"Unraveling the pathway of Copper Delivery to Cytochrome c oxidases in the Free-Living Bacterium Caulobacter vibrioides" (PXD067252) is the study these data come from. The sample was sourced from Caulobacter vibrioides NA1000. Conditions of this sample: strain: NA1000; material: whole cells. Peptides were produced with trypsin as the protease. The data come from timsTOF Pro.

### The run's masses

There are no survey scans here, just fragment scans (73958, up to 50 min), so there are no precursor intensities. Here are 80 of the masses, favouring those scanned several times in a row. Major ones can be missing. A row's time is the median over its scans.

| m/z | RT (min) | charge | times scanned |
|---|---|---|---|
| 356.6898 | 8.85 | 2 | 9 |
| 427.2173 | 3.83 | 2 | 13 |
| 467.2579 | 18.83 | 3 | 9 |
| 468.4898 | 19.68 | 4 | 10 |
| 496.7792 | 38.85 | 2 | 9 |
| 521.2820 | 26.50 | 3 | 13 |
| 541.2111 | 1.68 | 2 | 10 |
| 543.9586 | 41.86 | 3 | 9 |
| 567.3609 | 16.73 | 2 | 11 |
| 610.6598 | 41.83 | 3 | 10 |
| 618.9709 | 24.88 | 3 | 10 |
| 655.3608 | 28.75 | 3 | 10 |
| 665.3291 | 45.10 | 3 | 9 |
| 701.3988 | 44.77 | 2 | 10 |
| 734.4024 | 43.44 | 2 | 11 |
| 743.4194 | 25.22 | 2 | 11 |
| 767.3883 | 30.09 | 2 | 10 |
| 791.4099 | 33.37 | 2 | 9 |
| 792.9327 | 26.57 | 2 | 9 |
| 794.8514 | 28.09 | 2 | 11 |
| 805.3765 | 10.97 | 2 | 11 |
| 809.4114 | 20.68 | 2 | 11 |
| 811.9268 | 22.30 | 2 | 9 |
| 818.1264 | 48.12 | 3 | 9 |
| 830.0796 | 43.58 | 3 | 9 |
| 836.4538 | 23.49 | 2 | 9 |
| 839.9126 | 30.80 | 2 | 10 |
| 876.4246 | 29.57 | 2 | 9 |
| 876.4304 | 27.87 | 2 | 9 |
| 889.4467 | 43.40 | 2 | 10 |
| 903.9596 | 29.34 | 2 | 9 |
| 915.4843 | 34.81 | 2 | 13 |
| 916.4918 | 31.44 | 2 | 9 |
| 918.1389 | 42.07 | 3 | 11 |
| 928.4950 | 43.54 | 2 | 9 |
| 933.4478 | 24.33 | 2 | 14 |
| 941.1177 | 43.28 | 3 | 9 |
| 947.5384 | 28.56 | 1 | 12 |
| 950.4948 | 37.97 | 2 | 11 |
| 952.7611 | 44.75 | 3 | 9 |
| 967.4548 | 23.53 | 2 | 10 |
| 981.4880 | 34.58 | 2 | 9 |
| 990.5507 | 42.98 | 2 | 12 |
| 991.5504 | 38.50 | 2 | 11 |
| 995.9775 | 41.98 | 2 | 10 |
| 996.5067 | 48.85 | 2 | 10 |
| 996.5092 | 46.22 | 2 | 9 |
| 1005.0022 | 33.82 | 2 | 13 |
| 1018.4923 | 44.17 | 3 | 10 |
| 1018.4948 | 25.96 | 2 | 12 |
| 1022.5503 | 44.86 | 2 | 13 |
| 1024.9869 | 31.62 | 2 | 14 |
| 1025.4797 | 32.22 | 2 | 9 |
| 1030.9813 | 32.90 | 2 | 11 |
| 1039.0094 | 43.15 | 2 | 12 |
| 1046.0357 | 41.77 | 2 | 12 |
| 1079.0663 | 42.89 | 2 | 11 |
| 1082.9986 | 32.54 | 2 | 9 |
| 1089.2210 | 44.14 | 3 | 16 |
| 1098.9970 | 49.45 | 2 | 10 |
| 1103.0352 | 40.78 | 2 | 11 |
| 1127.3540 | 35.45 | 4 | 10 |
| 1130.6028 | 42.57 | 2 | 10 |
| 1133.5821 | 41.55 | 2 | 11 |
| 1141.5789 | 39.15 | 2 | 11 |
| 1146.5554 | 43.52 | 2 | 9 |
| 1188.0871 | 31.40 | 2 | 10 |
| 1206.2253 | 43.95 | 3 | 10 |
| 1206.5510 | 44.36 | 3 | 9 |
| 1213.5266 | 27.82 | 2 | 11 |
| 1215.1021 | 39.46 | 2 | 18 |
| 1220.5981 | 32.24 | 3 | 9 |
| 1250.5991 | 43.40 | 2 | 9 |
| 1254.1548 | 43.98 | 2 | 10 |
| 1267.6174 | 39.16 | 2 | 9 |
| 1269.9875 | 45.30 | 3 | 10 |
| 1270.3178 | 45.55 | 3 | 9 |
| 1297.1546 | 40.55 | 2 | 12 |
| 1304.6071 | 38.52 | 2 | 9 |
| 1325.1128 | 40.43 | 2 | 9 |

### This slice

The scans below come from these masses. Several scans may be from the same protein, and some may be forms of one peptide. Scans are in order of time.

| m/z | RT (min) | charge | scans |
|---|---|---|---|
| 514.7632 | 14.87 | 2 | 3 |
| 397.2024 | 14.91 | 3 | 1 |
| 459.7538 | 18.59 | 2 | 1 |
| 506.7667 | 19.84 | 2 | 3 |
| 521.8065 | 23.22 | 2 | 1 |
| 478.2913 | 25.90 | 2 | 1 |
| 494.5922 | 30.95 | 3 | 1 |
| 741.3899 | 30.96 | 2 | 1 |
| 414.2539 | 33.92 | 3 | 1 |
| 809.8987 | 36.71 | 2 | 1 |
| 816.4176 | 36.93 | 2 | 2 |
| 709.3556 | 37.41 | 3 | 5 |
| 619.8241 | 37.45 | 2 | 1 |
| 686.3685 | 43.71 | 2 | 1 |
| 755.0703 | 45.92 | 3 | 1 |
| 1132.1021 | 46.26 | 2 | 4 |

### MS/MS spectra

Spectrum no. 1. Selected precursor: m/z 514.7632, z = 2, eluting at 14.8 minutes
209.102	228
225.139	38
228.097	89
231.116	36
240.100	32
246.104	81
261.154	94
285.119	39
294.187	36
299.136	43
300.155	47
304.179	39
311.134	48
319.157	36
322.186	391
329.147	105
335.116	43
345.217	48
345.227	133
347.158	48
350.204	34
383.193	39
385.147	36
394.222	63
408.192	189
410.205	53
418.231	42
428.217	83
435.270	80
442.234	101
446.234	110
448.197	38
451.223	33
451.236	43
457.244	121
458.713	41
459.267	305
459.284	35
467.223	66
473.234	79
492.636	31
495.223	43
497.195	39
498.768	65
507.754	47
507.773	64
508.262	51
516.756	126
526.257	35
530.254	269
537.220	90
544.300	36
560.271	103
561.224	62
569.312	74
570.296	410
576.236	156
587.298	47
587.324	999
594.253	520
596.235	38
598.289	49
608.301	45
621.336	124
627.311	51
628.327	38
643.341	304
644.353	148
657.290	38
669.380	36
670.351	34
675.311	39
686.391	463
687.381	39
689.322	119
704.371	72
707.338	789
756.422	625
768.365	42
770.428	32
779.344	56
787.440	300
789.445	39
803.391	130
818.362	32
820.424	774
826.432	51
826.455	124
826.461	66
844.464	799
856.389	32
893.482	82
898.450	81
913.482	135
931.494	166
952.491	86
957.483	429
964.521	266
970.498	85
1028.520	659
Peak labels: [(261.15, "y2+"), (408.19, "y3+"), (594.25, "y5+"), (707.34, "y6+"), (820.42, "y7+"), (957.48, "y8+"), (209.10, "b2+"), (322.19, "b3+"), (435.27, "b4+"), (621.34, "b6+"), (768.37, "b7+"), (473.23, "y4-CH4SO+"), (530.25, "y5-CH4SO+"), (576.24, "y5-H2O+"), (643.34, "y6-CH4SO+"), (689.32, "y6-H2O+"), (756.42, "y7-CH4SO+"), (803.39, "y7-NH3+"), (893.48, "y8-CH4SO+"), (304.18, "b3-H2O+"), (704.37, "b7-CH4SO+"), (1028.52, "parent+"), (300.16, "int. LGE")]
Match: AHILGEM[Oxidation]NK (secure)

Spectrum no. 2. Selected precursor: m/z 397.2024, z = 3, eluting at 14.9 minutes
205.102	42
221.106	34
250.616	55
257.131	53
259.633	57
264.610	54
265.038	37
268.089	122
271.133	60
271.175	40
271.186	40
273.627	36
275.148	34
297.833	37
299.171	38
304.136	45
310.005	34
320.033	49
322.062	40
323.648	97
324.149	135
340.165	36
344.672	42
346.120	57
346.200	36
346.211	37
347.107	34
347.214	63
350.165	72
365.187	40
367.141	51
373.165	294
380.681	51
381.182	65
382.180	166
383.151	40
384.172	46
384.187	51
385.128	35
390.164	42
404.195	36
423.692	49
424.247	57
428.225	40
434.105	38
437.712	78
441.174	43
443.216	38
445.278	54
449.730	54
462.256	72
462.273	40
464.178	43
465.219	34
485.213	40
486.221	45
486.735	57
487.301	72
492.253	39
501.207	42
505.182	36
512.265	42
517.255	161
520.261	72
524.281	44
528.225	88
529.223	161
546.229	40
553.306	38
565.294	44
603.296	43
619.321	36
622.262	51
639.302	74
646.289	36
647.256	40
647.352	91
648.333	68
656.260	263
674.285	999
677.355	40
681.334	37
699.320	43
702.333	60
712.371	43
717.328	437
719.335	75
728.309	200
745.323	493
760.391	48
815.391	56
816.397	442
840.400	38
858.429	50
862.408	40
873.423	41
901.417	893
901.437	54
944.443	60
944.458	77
Peak labels: [(346.21, "y4+"), (445.28, "y5+"), (674.29, "b5+"), (745.32, "b6+"), (373.17, "b6++"), (901.42, "b8+"), (486.74, "b9++"), (271.18, "y3-H2O+"), (382.18, "b3-H2O+"), (546.23, "b4-NH3+"), (728.31, "b6-NH3+"), (717.33, "a6+"), (873.42, "a8+"), (299.17, "int. AVGA")]
Match: QDRYE[Dehydrated]AVGAAK (uncertain); QD[Dehydrated]RYEAVGAAK (uncertain)
These differ only in where the modification sits.

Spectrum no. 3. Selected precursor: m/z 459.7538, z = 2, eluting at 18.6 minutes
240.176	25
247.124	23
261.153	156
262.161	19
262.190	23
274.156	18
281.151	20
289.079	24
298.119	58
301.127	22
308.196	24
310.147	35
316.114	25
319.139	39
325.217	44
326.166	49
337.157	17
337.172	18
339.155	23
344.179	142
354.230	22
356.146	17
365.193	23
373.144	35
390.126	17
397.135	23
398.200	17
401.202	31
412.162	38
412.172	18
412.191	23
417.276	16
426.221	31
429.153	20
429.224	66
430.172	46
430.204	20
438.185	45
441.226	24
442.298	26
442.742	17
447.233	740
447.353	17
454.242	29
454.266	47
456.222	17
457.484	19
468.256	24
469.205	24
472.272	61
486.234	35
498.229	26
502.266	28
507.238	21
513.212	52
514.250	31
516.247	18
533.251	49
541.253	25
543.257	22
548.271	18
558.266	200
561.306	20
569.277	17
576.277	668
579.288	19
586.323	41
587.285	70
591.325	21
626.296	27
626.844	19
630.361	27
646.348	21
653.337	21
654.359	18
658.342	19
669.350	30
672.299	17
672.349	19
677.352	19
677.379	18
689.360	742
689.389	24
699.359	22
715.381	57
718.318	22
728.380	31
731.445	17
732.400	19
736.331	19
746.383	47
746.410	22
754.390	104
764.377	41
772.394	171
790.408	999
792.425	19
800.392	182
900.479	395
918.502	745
Peak labels: [(261.15, "y3+"), (447.23, "y4+"), (576.28, "y5+"), (689.36, "y6+"), (790.41, "y7+"), (472.27, "b4+"), (715.38, "b6+"), (772.39, "b7+"), (429.22, "y4-H2O+"), (430.20, "y4-NH3+"), (558.27, "y5-H2O+"), (325.22, "b3-H2O+"), (454.27, "b4-H2O+"), (754.39, "b7-H2O+"), (918.50, "parent+"), (301.13, "int. WGG"), (344.18, "int. TIE"), (430.17, "int. EWGG"), (486.23, "int. IEWG")]
Match: KTIEWGGK (secure)

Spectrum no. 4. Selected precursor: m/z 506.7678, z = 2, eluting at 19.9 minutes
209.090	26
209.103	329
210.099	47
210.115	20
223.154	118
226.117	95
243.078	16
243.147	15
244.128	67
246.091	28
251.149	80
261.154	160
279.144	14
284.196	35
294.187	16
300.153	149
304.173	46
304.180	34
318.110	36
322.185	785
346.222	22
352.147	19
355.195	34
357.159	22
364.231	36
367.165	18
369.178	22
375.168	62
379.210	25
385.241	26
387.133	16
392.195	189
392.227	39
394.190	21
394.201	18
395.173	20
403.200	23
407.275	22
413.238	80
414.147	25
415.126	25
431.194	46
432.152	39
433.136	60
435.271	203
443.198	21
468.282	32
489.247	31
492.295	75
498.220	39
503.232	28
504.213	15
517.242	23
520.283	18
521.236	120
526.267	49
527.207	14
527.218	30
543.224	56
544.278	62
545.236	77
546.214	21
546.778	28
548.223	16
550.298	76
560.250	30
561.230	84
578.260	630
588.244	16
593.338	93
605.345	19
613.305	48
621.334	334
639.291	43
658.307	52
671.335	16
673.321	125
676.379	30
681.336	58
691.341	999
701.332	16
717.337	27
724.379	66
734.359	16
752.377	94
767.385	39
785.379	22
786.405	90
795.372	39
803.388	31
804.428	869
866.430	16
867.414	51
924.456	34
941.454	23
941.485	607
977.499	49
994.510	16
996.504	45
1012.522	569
Relative to scan 1, the neutral mass is about 15.99 Da lighter. Shared peaks include that scan's b2+, b3+, b4+, b6+ and y2+. Moved by the same mass: that scan's b7+ to 752.38, y3+ to 392.20, y5+ to 578.26, y6+ to 691.34, y7+ to 804.43.
Peak labels: [(261.15, "y2+"), (392.20, "y3+"), (521.24, "y4+"), (578.26, "y5+"), (691.34, "y6+"), (804.43, "y7+"), (941.49, "y8+"), (209.10, "b2+"), (322.19, "b3+"), (435.27, "b4+"), (492.30, "b5+"), (621.33, "b6+"), (752.38, "b7+"), (866.43, "b8+"), (243.15, "y2-H2O+"), (244.13, "y2-NH3+"), (375.17, "y3-NH3+"), (503.23, "y4-H2O+"), (504.21, "y4-NH3+"), (560.25, "y5-H2O+"), (561.23, "y5-NH3+"), (786.41, "y7-H2O+"), (394.20, "y7-NH3++"), (924.46, "y8-NH3+"), (304.18, "b3-H2O+"), (734.36, "b7-H2O+"), (294.19, "a3+"), (407.28, "a4+"), (593.34, "a6+"), (724.38, "a7+"), (1012.52, "parent+"), (223.15, "int. HI-CO"), (246.09, "int. MN"), (251.15, "int. HI"), (284.20, "int. ILG"), (300.15, "int. LGE"), (318.11, "int. GEM"), (364.23, "int. HIL"), (413.24, "int. ILGE"), (431.19, "int. LGEM"), (432.15, "int. GEMN")]
Match: AHILGEMNK (secure)

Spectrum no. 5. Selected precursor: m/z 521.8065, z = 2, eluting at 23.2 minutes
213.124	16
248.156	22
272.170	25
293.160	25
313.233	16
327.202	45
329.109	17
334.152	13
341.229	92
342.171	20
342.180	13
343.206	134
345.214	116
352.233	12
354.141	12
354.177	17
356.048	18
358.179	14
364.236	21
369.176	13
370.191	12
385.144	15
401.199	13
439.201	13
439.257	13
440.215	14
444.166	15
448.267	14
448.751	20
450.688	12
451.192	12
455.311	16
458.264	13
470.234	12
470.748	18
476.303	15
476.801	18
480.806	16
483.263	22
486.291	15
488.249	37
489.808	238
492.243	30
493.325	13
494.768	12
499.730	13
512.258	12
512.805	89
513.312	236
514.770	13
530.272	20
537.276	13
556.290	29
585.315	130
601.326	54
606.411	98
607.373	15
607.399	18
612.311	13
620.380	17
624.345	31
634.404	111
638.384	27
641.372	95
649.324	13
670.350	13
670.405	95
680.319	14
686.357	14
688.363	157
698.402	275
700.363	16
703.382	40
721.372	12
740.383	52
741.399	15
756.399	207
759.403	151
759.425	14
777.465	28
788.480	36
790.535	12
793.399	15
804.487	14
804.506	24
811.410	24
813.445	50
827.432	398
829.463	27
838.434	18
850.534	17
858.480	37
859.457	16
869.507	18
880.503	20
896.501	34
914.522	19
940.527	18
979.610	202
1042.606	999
Peak labels: [(248.16, "y2+"), (345.21, "y3+"), (858.48, "y7+"), (486.29, "y8++"), (341.23, "b3+"), (585.32, "b5+"), (293.16, "b5++"), (698.40, "b6+"), (896.50, "b8+"), (448.75, "b8++"), (327.20, "y3-H2O+"), (638.38, "y6-CH4SO+"), (634.40, "b6-CH4SO+"), (313.23, "a3+"), (670.41, "a6+"), (489.81, "parent-CH4SO++"), (512.81, "parent-H2O++"), (1042.61, "parent+")]
Match: ALRPM[Oxidation]LPTK (secure)
Looks chimeric with: TLADQGIAPR [z=2] - y2+ 272.17, y3+ 343.21, b4+ 401.20, y5+ 513.31, y6+ 641.37, y7+ 756.40, y8+ 827.43

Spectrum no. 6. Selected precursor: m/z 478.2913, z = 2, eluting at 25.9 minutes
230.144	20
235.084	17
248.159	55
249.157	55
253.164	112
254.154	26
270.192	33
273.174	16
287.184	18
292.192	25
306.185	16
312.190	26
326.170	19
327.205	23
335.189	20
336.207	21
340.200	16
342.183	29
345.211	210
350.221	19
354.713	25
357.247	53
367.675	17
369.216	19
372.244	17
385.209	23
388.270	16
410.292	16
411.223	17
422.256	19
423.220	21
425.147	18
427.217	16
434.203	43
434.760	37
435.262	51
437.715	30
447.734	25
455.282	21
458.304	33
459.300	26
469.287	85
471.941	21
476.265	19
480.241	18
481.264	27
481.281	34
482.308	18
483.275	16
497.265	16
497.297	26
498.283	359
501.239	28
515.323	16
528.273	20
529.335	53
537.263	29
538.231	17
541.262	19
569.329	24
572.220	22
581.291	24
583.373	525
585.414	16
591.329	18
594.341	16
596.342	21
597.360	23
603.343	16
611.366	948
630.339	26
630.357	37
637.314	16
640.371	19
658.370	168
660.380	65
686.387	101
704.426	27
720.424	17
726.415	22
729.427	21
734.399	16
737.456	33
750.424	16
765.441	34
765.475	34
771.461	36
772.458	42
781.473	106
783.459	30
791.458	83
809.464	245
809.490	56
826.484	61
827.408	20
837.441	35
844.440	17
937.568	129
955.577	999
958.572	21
Compared with scan 5, the neutral mass is about 87.03 Da lighter. Shared peaks include that scan's y2+ and y3+. Moved by the same mass: scan 5's b5+ to 498.28 (b4+ here), b6+ to 611.37 (b5+ here), b8+ to 809.46 (b7+ here).
Peak labels: [(248.16, "y2+"), (345.21, "y3+"), (686.39, "y6+"), (270.19, "b2+"), (498.28, "b4+"), (611.37, "b5+"), (306.19, "b5++"), (354.71, "b6++"), (809.46, "b7+"), (327.21, "y3-H2O+"), (253.16, "b2-NH3+"), (350.22, "b3-NH3+"), (594.34, "b5-NH3+"), (791.46, "b7-H2O+"), (583.37, "a5+"), (781.47, "a7+"), (469.29, "parent-H2O++"), (312.19, "int. LPT"), (342.18, "int. PML")]
Match: LRPMLPTK (probable)

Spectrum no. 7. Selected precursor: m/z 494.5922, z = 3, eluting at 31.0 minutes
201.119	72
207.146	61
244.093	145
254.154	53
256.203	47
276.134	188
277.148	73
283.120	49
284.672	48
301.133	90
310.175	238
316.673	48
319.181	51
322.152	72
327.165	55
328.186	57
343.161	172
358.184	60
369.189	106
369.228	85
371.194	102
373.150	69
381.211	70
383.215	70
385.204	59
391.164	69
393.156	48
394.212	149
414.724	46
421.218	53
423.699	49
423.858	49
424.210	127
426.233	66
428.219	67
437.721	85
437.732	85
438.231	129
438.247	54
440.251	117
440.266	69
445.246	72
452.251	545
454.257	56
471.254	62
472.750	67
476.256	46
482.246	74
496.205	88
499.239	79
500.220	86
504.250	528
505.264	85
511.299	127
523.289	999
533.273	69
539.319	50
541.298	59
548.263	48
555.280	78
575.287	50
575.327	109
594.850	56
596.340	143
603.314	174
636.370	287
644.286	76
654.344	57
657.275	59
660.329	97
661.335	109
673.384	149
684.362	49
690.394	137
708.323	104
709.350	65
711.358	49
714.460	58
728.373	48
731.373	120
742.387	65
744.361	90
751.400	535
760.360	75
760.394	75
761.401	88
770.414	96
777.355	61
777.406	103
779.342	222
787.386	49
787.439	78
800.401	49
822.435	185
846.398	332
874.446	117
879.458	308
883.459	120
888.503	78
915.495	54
Peak labels: [(310.18, "y2+"), (381.21, "y3+"), (452.25, "y4+"), (523.29, "y5+"), (636.37, "y6+"), (751.40, "y7+"), (822.44, "y8+"), (879.46, "y9+"), (276.13, "b2+"), (391.16, "b3+"), (504.25, "b4+"), (603.31, "b5+"), (660.33, "b6+"), (731.37, "b7+"), (846.40, "b8+"), (423.70, "b8++"), (327.17, "b3-CH4SO+"), (373.15, "b3-H2O+"), (440.25, "b4-CH4SO+"), (539.32, "b5-CH4SO+"), (596.34, "b6-CH4SO+"), (476.26, "a4+"), (244.09, "int. GAD"), (328.19, "int. DLV"), (343.16, "int. VGAD"), (371.19, "int. ADIA")]
Match: M[Oxidation]KDLVGADIAAAYK (secure)

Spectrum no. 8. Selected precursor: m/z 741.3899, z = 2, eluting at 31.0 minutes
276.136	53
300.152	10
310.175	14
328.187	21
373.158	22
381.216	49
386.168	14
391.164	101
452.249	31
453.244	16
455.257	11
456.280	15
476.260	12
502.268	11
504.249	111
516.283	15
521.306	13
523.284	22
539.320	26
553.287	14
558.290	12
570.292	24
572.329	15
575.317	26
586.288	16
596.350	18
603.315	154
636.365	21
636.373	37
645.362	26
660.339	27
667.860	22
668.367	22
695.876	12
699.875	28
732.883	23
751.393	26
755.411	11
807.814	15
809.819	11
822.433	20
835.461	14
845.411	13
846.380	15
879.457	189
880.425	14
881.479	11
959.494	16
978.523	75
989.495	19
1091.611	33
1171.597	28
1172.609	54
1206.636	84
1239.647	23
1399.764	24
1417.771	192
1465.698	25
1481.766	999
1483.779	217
Same neutral mass as scan 7, at another charge and at about the same time. Shared peaks include scan 7's y2+, y3+, y4+, y5+, y6+, y7+, y8+ and y9+.
Peak labels: [(310.18, "y2+"), (381.22, "y3+"), (452.25, "y4+"), (523.28, "y5+"), (636.37, "y6+"), (751.39, "y7+"), (822.43, "y8+"), (879.46, "y9+"), (978.52, "y10+"), (1091.61, "y11+"), (1206.64, "y12+"), (667.86, "y13++"), (276.14, "b2+"), (391.16, "b3+"), (504.25, "b4+"), (603.32, "b5+"), (660.34, "b6+"), (959.49, "b9+"), (1172.61, "b12+"), (373.16, "b3-H2O+"), (539.32, "b5-CH4SO+"), (586.29, "b5-NH3+"), (575.32, "a5+"), (732.88, "parent-NH3++"), (1481.77, "parent+"), (300.15, "int. ADI"), (328.19, "int. DLV"), (456.28, "int. KDLV"), (668.37, "y13++ isotope")]
Match: M[Oxidation]KDLVGADIAAAYK (secure)

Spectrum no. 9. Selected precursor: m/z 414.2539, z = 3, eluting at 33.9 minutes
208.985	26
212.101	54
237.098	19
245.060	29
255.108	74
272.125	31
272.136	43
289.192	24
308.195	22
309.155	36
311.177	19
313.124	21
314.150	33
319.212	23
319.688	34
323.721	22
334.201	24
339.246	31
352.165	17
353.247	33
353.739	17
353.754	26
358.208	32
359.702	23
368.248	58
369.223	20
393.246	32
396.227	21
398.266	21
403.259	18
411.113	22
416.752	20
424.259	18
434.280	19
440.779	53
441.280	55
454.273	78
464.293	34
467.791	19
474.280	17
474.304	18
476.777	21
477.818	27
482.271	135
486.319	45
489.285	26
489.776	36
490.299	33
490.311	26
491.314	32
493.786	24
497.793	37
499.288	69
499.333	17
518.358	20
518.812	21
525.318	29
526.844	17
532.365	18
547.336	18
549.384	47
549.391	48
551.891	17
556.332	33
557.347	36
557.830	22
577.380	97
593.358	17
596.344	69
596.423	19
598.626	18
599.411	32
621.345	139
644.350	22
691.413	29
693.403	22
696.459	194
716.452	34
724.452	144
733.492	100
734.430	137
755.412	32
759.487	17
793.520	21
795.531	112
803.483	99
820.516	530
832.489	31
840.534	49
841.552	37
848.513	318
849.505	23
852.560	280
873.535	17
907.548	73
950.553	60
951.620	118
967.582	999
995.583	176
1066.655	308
Peak labels: [(393.25, "y3+"), (759.49, "y6+"), (272.14, "b2+"), (482.27, "b4+"), (319.69, "b5++"), (848.51, "b7+"), (995.58, "b8+"), (255.11, "b2-NH3+"), (352.17, "b3-NH3+"), (621.35, "b5-NH3+"), (311.18, "b5-NH3++"), (359.70, "b6-NH3++"), (489.29, "b8-H2O++"), (489.78, "b8-NH3++"), (454.27, "a4+"), (820.52, "a7+"), (967.58, "a8+")]
Match: DRPIRPLFVK (probable)

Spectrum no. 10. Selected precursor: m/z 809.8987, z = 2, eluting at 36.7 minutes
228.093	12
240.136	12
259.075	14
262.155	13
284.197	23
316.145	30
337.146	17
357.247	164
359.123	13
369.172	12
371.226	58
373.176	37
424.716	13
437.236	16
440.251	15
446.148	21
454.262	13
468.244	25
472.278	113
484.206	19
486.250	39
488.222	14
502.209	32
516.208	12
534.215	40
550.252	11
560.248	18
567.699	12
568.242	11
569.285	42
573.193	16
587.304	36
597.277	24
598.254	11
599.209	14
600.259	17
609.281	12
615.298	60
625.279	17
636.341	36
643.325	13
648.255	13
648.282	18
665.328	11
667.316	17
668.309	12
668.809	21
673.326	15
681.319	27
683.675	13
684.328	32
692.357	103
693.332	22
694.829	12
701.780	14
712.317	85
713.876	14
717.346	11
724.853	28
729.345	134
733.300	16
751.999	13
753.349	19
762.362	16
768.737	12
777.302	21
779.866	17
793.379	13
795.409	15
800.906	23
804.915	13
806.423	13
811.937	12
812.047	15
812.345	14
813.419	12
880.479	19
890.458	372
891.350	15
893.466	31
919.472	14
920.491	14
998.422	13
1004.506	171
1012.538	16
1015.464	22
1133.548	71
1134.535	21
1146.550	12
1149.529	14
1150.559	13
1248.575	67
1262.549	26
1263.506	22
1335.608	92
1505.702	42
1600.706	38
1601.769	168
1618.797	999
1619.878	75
Peak labels: [(357.25, "y3+"), (472.28, "y4+"), (692.36, "y6+"), (890.46, "y8+"), (1004.51, "y9+"), (1133.55, "y10+"), (1248.58, "y11+"), (1335.61, "y12+"), (668.31, "y12++"), (724.85, "y13++"), (1505.70, "y14+"), (753.35, "y14++"), (284.20, "b3+"), (371.23, "b4+"), (486.25, "b5+"), (615.30, "b6+"), (729.35, "b7+"), (1262.55, "b12+"), (454.26, "y4-H2O+"), (468.24, "b5-H2O+"), (597.28, "b6-H2O+"), (712.32, "b7-NH3+"), (587.30, "a6+"), (800.91, "parent-H2O++"), (1618.80, "parent+")]
Match: LGLSDENPTGYDPLK (secure)

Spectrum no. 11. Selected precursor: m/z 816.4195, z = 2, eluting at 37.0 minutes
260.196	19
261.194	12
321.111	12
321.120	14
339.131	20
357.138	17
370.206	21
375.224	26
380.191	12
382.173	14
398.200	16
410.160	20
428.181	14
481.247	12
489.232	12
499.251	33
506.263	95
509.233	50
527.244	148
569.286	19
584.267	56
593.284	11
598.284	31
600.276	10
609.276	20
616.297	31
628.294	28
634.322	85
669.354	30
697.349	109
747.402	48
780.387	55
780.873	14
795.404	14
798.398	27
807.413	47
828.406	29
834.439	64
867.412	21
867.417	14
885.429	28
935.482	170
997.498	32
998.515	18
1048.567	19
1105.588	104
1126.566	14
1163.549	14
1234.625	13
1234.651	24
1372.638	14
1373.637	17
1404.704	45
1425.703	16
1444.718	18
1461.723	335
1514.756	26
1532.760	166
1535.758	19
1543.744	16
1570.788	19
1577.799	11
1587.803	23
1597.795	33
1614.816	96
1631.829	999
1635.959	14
Peak labels: [(260.20, "y2+"), (375.22, "y3+"), (506.26, "y4+"), (634.32, "y5+"), (747.40, "y6+"), (834.44, "y7+"), (935.48, "y8+"), (1048.57, "y9+"), (1105.59, "y10+"), (1234.63, "y11+"), (1404.70, "y13+"), (1461.72, "y14+"), (1532.76, "y15+"), (398.20, "b5+"), (527.24, "b6+"), (584.27, "b7+"), (697.35, "b8+"), (798.40, "b9+"), (885.43, "b10+"), (998.52, "b11+"), (1126.57, "b12+"), (1372.64, "b14+"), (489.23, "y4-NH3+"), (1514.76, "y15-H2O+"), (380.19, "b5-H2O+"), (509.23, "b6-H2O+"), (780.39, "b9-H2O+"), (867.42, "b10-H2O+"), (370.21, "a5+"), (499.25, "a6+"), (669.35, "a8+"), (807.41, "parent-H2O++"), (1631.83, "parent+"), (357.14, "int. GT[Dehydrated]SE"), (1373.64, "b14+ isotope")]
Match: VAGT[Dehydrated]SEGLTSLQMDIK (uncertain); VAGTS[Dehydrated]EGLTSLQMDIK (uncertain)
These differ only in where the modification sits.

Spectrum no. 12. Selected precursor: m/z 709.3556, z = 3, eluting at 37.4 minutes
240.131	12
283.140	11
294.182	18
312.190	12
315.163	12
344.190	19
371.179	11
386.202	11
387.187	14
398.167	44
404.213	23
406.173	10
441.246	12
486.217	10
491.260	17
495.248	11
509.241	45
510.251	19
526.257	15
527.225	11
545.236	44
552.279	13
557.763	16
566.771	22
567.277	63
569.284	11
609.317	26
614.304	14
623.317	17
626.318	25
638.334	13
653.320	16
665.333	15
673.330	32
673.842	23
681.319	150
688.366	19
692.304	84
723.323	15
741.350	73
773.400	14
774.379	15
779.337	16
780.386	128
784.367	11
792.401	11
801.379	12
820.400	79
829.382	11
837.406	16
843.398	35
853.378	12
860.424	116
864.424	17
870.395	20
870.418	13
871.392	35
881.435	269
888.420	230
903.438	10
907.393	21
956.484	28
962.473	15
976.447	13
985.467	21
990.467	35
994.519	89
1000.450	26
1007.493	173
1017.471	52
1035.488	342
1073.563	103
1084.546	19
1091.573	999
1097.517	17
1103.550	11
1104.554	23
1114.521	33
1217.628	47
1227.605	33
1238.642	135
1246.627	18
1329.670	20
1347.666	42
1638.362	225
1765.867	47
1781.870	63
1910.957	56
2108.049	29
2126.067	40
Peak labels: [(404.21, "y3+"), (567.28, "y4+"), (681.32, "y5+"), (780.39, "y6+"), (881.44, "y7+"), (994.52, "y8+"), (1091.57, "y9+"), (1238.64, "y10+"), (1910.96, "y16+"), (344.19, "b3+"), (441.25, "b4+"), (626.32, "b6+"), (741.35, "b7+"), (371.18, "b7++"), (888.42, "b8+"), (1035.49, "b9+"), (566.77, "b10++"), (623.32, "b11++"), (673.84, "b12++"), (990.47, "b17++"), (386.20, "y3-H2O+"), (387.19, "y3-NH3+"), (1073.56, "y9-H2O+"), (870.42, "b8-H2O+"), (871.39, "b8-NH3+"), (1017.47, "b9-H2O+"), (509.24, "b9-H2O++"), (1114.52, "b10-H2O+"), (557.76, "b10-H2O++"), (1227.61, "b11-H2O+"), (614.30, "b11-H2O++"), (665.33, "b12-NH3++"), (860.42, "a8+"), (1007.49, "a9+"), (283.14, "int. PGQ"), (294.18, "int. PLT-H2O"), (312.19, "int. PLT"), (315.16, "int. TVN"), (398.17, "int. PGQD"), (406.17, "int. NYQ"), (545.24, "int. PGQDF"), (688.37, "int. PLTVNY"), (692.30, "int. PGQDFF")]
Match: SQKPGQDFFPLTVNYQEK (secure)

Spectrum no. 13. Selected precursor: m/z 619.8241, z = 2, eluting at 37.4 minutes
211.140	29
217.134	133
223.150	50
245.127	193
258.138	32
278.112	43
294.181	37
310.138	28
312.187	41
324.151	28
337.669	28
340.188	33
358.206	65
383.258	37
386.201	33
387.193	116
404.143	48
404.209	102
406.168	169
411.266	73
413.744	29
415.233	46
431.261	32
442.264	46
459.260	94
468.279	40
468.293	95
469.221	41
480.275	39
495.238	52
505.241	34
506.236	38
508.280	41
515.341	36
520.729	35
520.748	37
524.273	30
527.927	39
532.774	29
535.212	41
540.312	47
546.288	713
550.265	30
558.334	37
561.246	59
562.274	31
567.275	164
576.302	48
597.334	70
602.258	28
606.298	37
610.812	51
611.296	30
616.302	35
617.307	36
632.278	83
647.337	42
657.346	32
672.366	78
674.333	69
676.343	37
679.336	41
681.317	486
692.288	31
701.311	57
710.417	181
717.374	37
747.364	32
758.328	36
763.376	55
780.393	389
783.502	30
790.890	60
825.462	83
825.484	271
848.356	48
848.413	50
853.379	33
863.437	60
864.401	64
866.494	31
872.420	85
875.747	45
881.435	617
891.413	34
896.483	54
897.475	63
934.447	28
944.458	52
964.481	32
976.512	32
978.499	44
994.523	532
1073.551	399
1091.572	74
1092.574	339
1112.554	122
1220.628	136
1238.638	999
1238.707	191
Compared with scan 12, the neutral mass is about 887.41 Da lighter. Shared peaks include that scan's y3+, y4+, y5+, y6+, y7+, y8+ and y9+.
Peak labels: [(404.21, "y3+"), (567.28, "y4+"), (681.32, "y5+"), (780.39, "y6+"), (881.44, "y7+"), (994.52, "y8+"), (1091.57, "y9+"), (546.29, "y9++"), (245.13, "b2+"), (358.21, "b3+"), (459.26, "b4+"), (558.33, "b5+"), (672.37, "b6+"), (386.20, "y3-H2O+"), (387.19, "y3-NH3+"), (863.44, "y7-H2O+"), (864.40, "y7-NH3+"), (976.51, "y8-H2O+"), (1073.55, "y9-H2O+"), (540.31, "b5-H2O+"), (217.13, "a2+"), (431.26, "a4+"), (610.81, "parent-H2O++"), (1238.64, "parent+"), (278.11, "int. NY"), (406.17, "int. NYQ"), (505.24, "int. VNYQ"), (535.21, "int. NYQE")]
Match: FPLTVNYQEK (secure)

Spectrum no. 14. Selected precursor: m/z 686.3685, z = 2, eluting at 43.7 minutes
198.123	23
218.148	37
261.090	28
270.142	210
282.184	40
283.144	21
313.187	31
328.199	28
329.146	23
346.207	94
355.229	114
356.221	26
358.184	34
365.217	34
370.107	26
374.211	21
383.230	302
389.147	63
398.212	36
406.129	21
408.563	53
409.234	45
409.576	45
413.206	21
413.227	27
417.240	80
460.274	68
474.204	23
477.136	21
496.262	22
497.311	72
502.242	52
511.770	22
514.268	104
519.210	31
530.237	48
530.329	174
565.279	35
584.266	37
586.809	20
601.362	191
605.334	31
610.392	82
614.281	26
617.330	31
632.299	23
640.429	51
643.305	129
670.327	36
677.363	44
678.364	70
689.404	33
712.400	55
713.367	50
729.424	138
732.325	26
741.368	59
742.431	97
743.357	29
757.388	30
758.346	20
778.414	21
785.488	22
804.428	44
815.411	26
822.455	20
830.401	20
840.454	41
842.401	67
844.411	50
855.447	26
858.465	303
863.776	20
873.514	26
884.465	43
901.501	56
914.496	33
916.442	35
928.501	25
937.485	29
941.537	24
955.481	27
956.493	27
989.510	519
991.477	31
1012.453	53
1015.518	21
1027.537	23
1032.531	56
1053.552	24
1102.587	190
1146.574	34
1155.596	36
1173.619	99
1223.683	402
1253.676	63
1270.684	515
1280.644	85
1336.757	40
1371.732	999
Peak labels: [(218.15, "y2+"), (346.21, "y3+"), (417.24, "y4+"), (530.33, "y5+"), (601.36, "y6+"), (729.42, "y7+"), (365.22, "y7++"), (858.47, "y8+"), (989.51, "y9+"), (1102.59, "y10+"), (1173.62, "y11+"), (1270.68, "y12+"), (270.14, "b3+"), (383.23, "b4+"), (514.27, "b5+"), (643.31, "b6+"), (842.40, "b8+"), (955.48, "b9+"), (328.20, "y3-H2O+"), (712.40, "y7-NH3+"), (840.45, "y8-H2O+"), (1155.60, "y11-H2O+"), (1253.68, "y12-NH3+"), (496.26, "b5-H2O+"), (937.49, "b9-H2O+"), (677.36, "parent-H2O++"), (1371.73, "parent+"), (261.09, "int. ME"), (313.19, "int. QAL"), (329.15, "int. EQA"), (389.15, "int. MEQ"), (956.49, "b9+ isotope")]
Match: TPAIMEQALAQAK (secure)

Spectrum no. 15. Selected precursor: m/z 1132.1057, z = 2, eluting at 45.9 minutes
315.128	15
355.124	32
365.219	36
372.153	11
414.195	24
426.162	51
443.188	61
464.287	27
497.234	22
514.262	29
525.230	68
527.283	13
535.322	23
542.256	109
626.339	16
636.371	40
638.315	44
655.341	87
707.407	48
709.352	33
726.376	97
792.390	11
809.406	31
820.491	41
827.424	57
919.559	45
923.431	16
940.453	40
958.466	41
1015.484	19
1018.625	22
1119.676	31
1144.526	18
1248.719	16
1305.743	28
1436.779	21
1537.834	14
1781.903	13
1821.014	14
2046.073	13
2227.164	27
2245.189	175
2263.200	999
Peak labels: [(365.22, "y3+"), (464.29, "y4+"), (535.32, "y5+"), (636.37, "y6+"), (707.41, "y7+"), (820.49, "y8+"), (919.56, "y9+"), (1018.63, "y10+"), (1119.68, "y11+"), (1248.72, "y12+"), (1305.74, "y13+"), (1436.78, "y14+"), (1537.83, "y15+"), (1821.01, "y18+"), (315.13, "b3+"), (372.15, "b4+"), (443.19, "b5+"), (542.26, "b6+"), (655.34, "b7+"), (726.38, "b8+"), (827.42, "b9+"), (958.47, "b10+"), (1015.48, "b11+"), (1144.53, "b12+"), (355.12, "b4-NH3+"), (426.16, "b5-NH3+"), (525.23, "b6-NH3+"), (638.32, "b7-NH3+"), (709.35, "b8-NH3+"), (809.41, "b9-H2O+"), (940.45, "b10-H2O+"), (1781.90, "b19-H2O+"), (514.26, "a6+"), (2263.20, "parent+")]
Match: QADGAVLATMGETVVLATAVFAK (secure)

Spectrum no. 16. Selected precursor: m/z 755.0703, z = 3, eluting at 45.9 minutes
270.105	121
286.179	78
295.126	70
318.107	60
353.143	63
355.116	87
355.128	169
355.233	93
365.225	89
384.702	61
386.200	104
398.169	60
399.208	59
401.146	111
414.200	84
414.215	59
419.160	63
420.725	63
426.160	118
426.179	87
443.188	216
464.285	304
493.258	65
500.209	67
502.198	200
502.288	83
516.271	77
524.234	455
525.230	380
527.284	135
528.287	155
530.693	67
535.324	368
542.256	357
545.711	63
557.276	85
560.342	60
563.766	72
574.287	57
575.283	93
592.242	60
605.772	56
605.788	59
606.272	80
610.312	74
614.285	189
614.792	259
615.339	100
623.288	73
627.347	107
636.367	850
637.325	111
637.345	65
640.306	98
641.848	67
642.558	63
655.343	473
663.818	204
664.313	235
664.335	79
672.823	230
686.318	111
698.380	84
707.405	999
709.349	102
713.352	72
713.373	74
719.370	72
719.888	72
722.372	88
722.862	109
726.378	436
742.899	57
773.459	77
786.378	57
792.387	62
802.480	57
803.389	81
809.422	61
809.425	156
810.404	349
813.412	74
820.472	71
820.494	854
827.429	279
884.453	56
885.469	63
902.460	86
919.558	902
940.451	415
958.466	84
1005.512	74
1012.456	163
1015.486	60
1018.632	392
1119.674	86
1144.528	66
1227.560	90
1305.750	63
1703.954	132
The same neutral mass as scan 15, at another charge and at about the same time. Recurring here: scan 15's y5+, y6+, y7+, y8+, y9+, y10+, y11+ and y13+.
Peak labels: [(365.23, "y3+"), (464.29, "y4+"), (535.32, "y5+"), (636.37, "y6+"), (707.41, "y7+"), (820.49, "y8+"), (919.56, "y9+"), (1018.63, "y10+"), (1119.67, "y11+"), (560.34, "y11++"), (1305.75, "y13+"), (443.19, "b5+"), (542.26, "b6+"), (655.34, "b7+"), (726.38, "b8+"), (827.43, "b9+"), (958.47, "b10+"), (1015.49, "b11+"), (1144.53, "b12+"), (802.48, "y8-H2O+"), (1703.95, "y17-H2O+"), (355.13, "b4-NH3+"), (426.16, "b5-NH3+"), (525.23, "b6-NH3+"), (637.33, "b7-H2O+"), (709.35, "b8-NH3+"), (809.42, "b9-H2O+"), (810.40, "b9-NH3+"), (940.45, "b10-H2O+"), (1227.56, "b13-H2O+"), (627.35, "a7+"), (698.38, "a8+"), (286.18, "int. LAT"), (355.23, "int. AVLA"), (419.16, "int. TMGE")]
Match: QADGAVLATMGETVVLATAVFAK (secure)

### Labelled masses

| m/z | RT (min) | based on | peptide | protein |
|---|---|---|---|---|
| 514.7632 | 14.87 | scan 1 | AHILGEM[Oxidation]NK | pnp |
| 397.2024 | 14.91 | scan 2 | QDRYE[Dehydrated]AVGAAK (site uncertain) | pnp |
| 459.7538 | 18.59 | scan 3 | KTIEWGGK | pnp |
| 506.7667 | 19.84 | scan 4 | AHILGEMNK | pnp |
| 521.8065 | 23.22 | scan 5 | ALRPM[Oxidation]LPTK | pnp |
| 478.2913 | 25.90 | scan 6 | LRPMLPTK | pnp |
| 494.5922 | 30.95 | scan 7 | M[Oxidation]KDLVGADIAAAYK | pnp |
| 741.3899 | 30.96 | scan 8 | M[Oxidation]KDLVGADIAAAYK | pnp |
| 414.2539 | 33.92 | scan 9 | DRPIRPLFVK | pnp |
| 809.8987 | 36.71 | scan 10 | LGLSDENPTGYDPLK | pnp |
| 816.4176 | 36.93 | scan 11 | VAGT[Dehydrated]SEGLTSLQMDIK (site uncertain) | pnp |
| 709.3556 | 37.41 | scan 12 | SQKPGQDFFPLTVNYQEK | pnp |
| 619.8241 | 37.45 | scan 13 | FPLTVNYQEK | pnp |
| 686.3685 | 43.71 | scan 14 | TPAIMEQALAQAK | pnp |
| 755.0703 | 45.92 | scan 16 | QADGAVLATMGETVVLATAVFAK | pnp |
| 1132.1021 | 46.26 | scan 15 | QADGAVLATMGETVVLATAVFAK | pnp |

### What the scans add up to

- Scans 1, 2, 3, 4, 5, 6, 7, 8, 9, 10, 11, 12, 13, 14, 15 and 16: 13 peptides of Polyribonucleotide nucleotidyltransferase (pnp, B8GWZ0). These scans cover residues 7-14, 26-66, 96-105, 245-258, 263-273, 280-294, 412-420, 497-512, 517-529 and 533-541 of its 712 residues.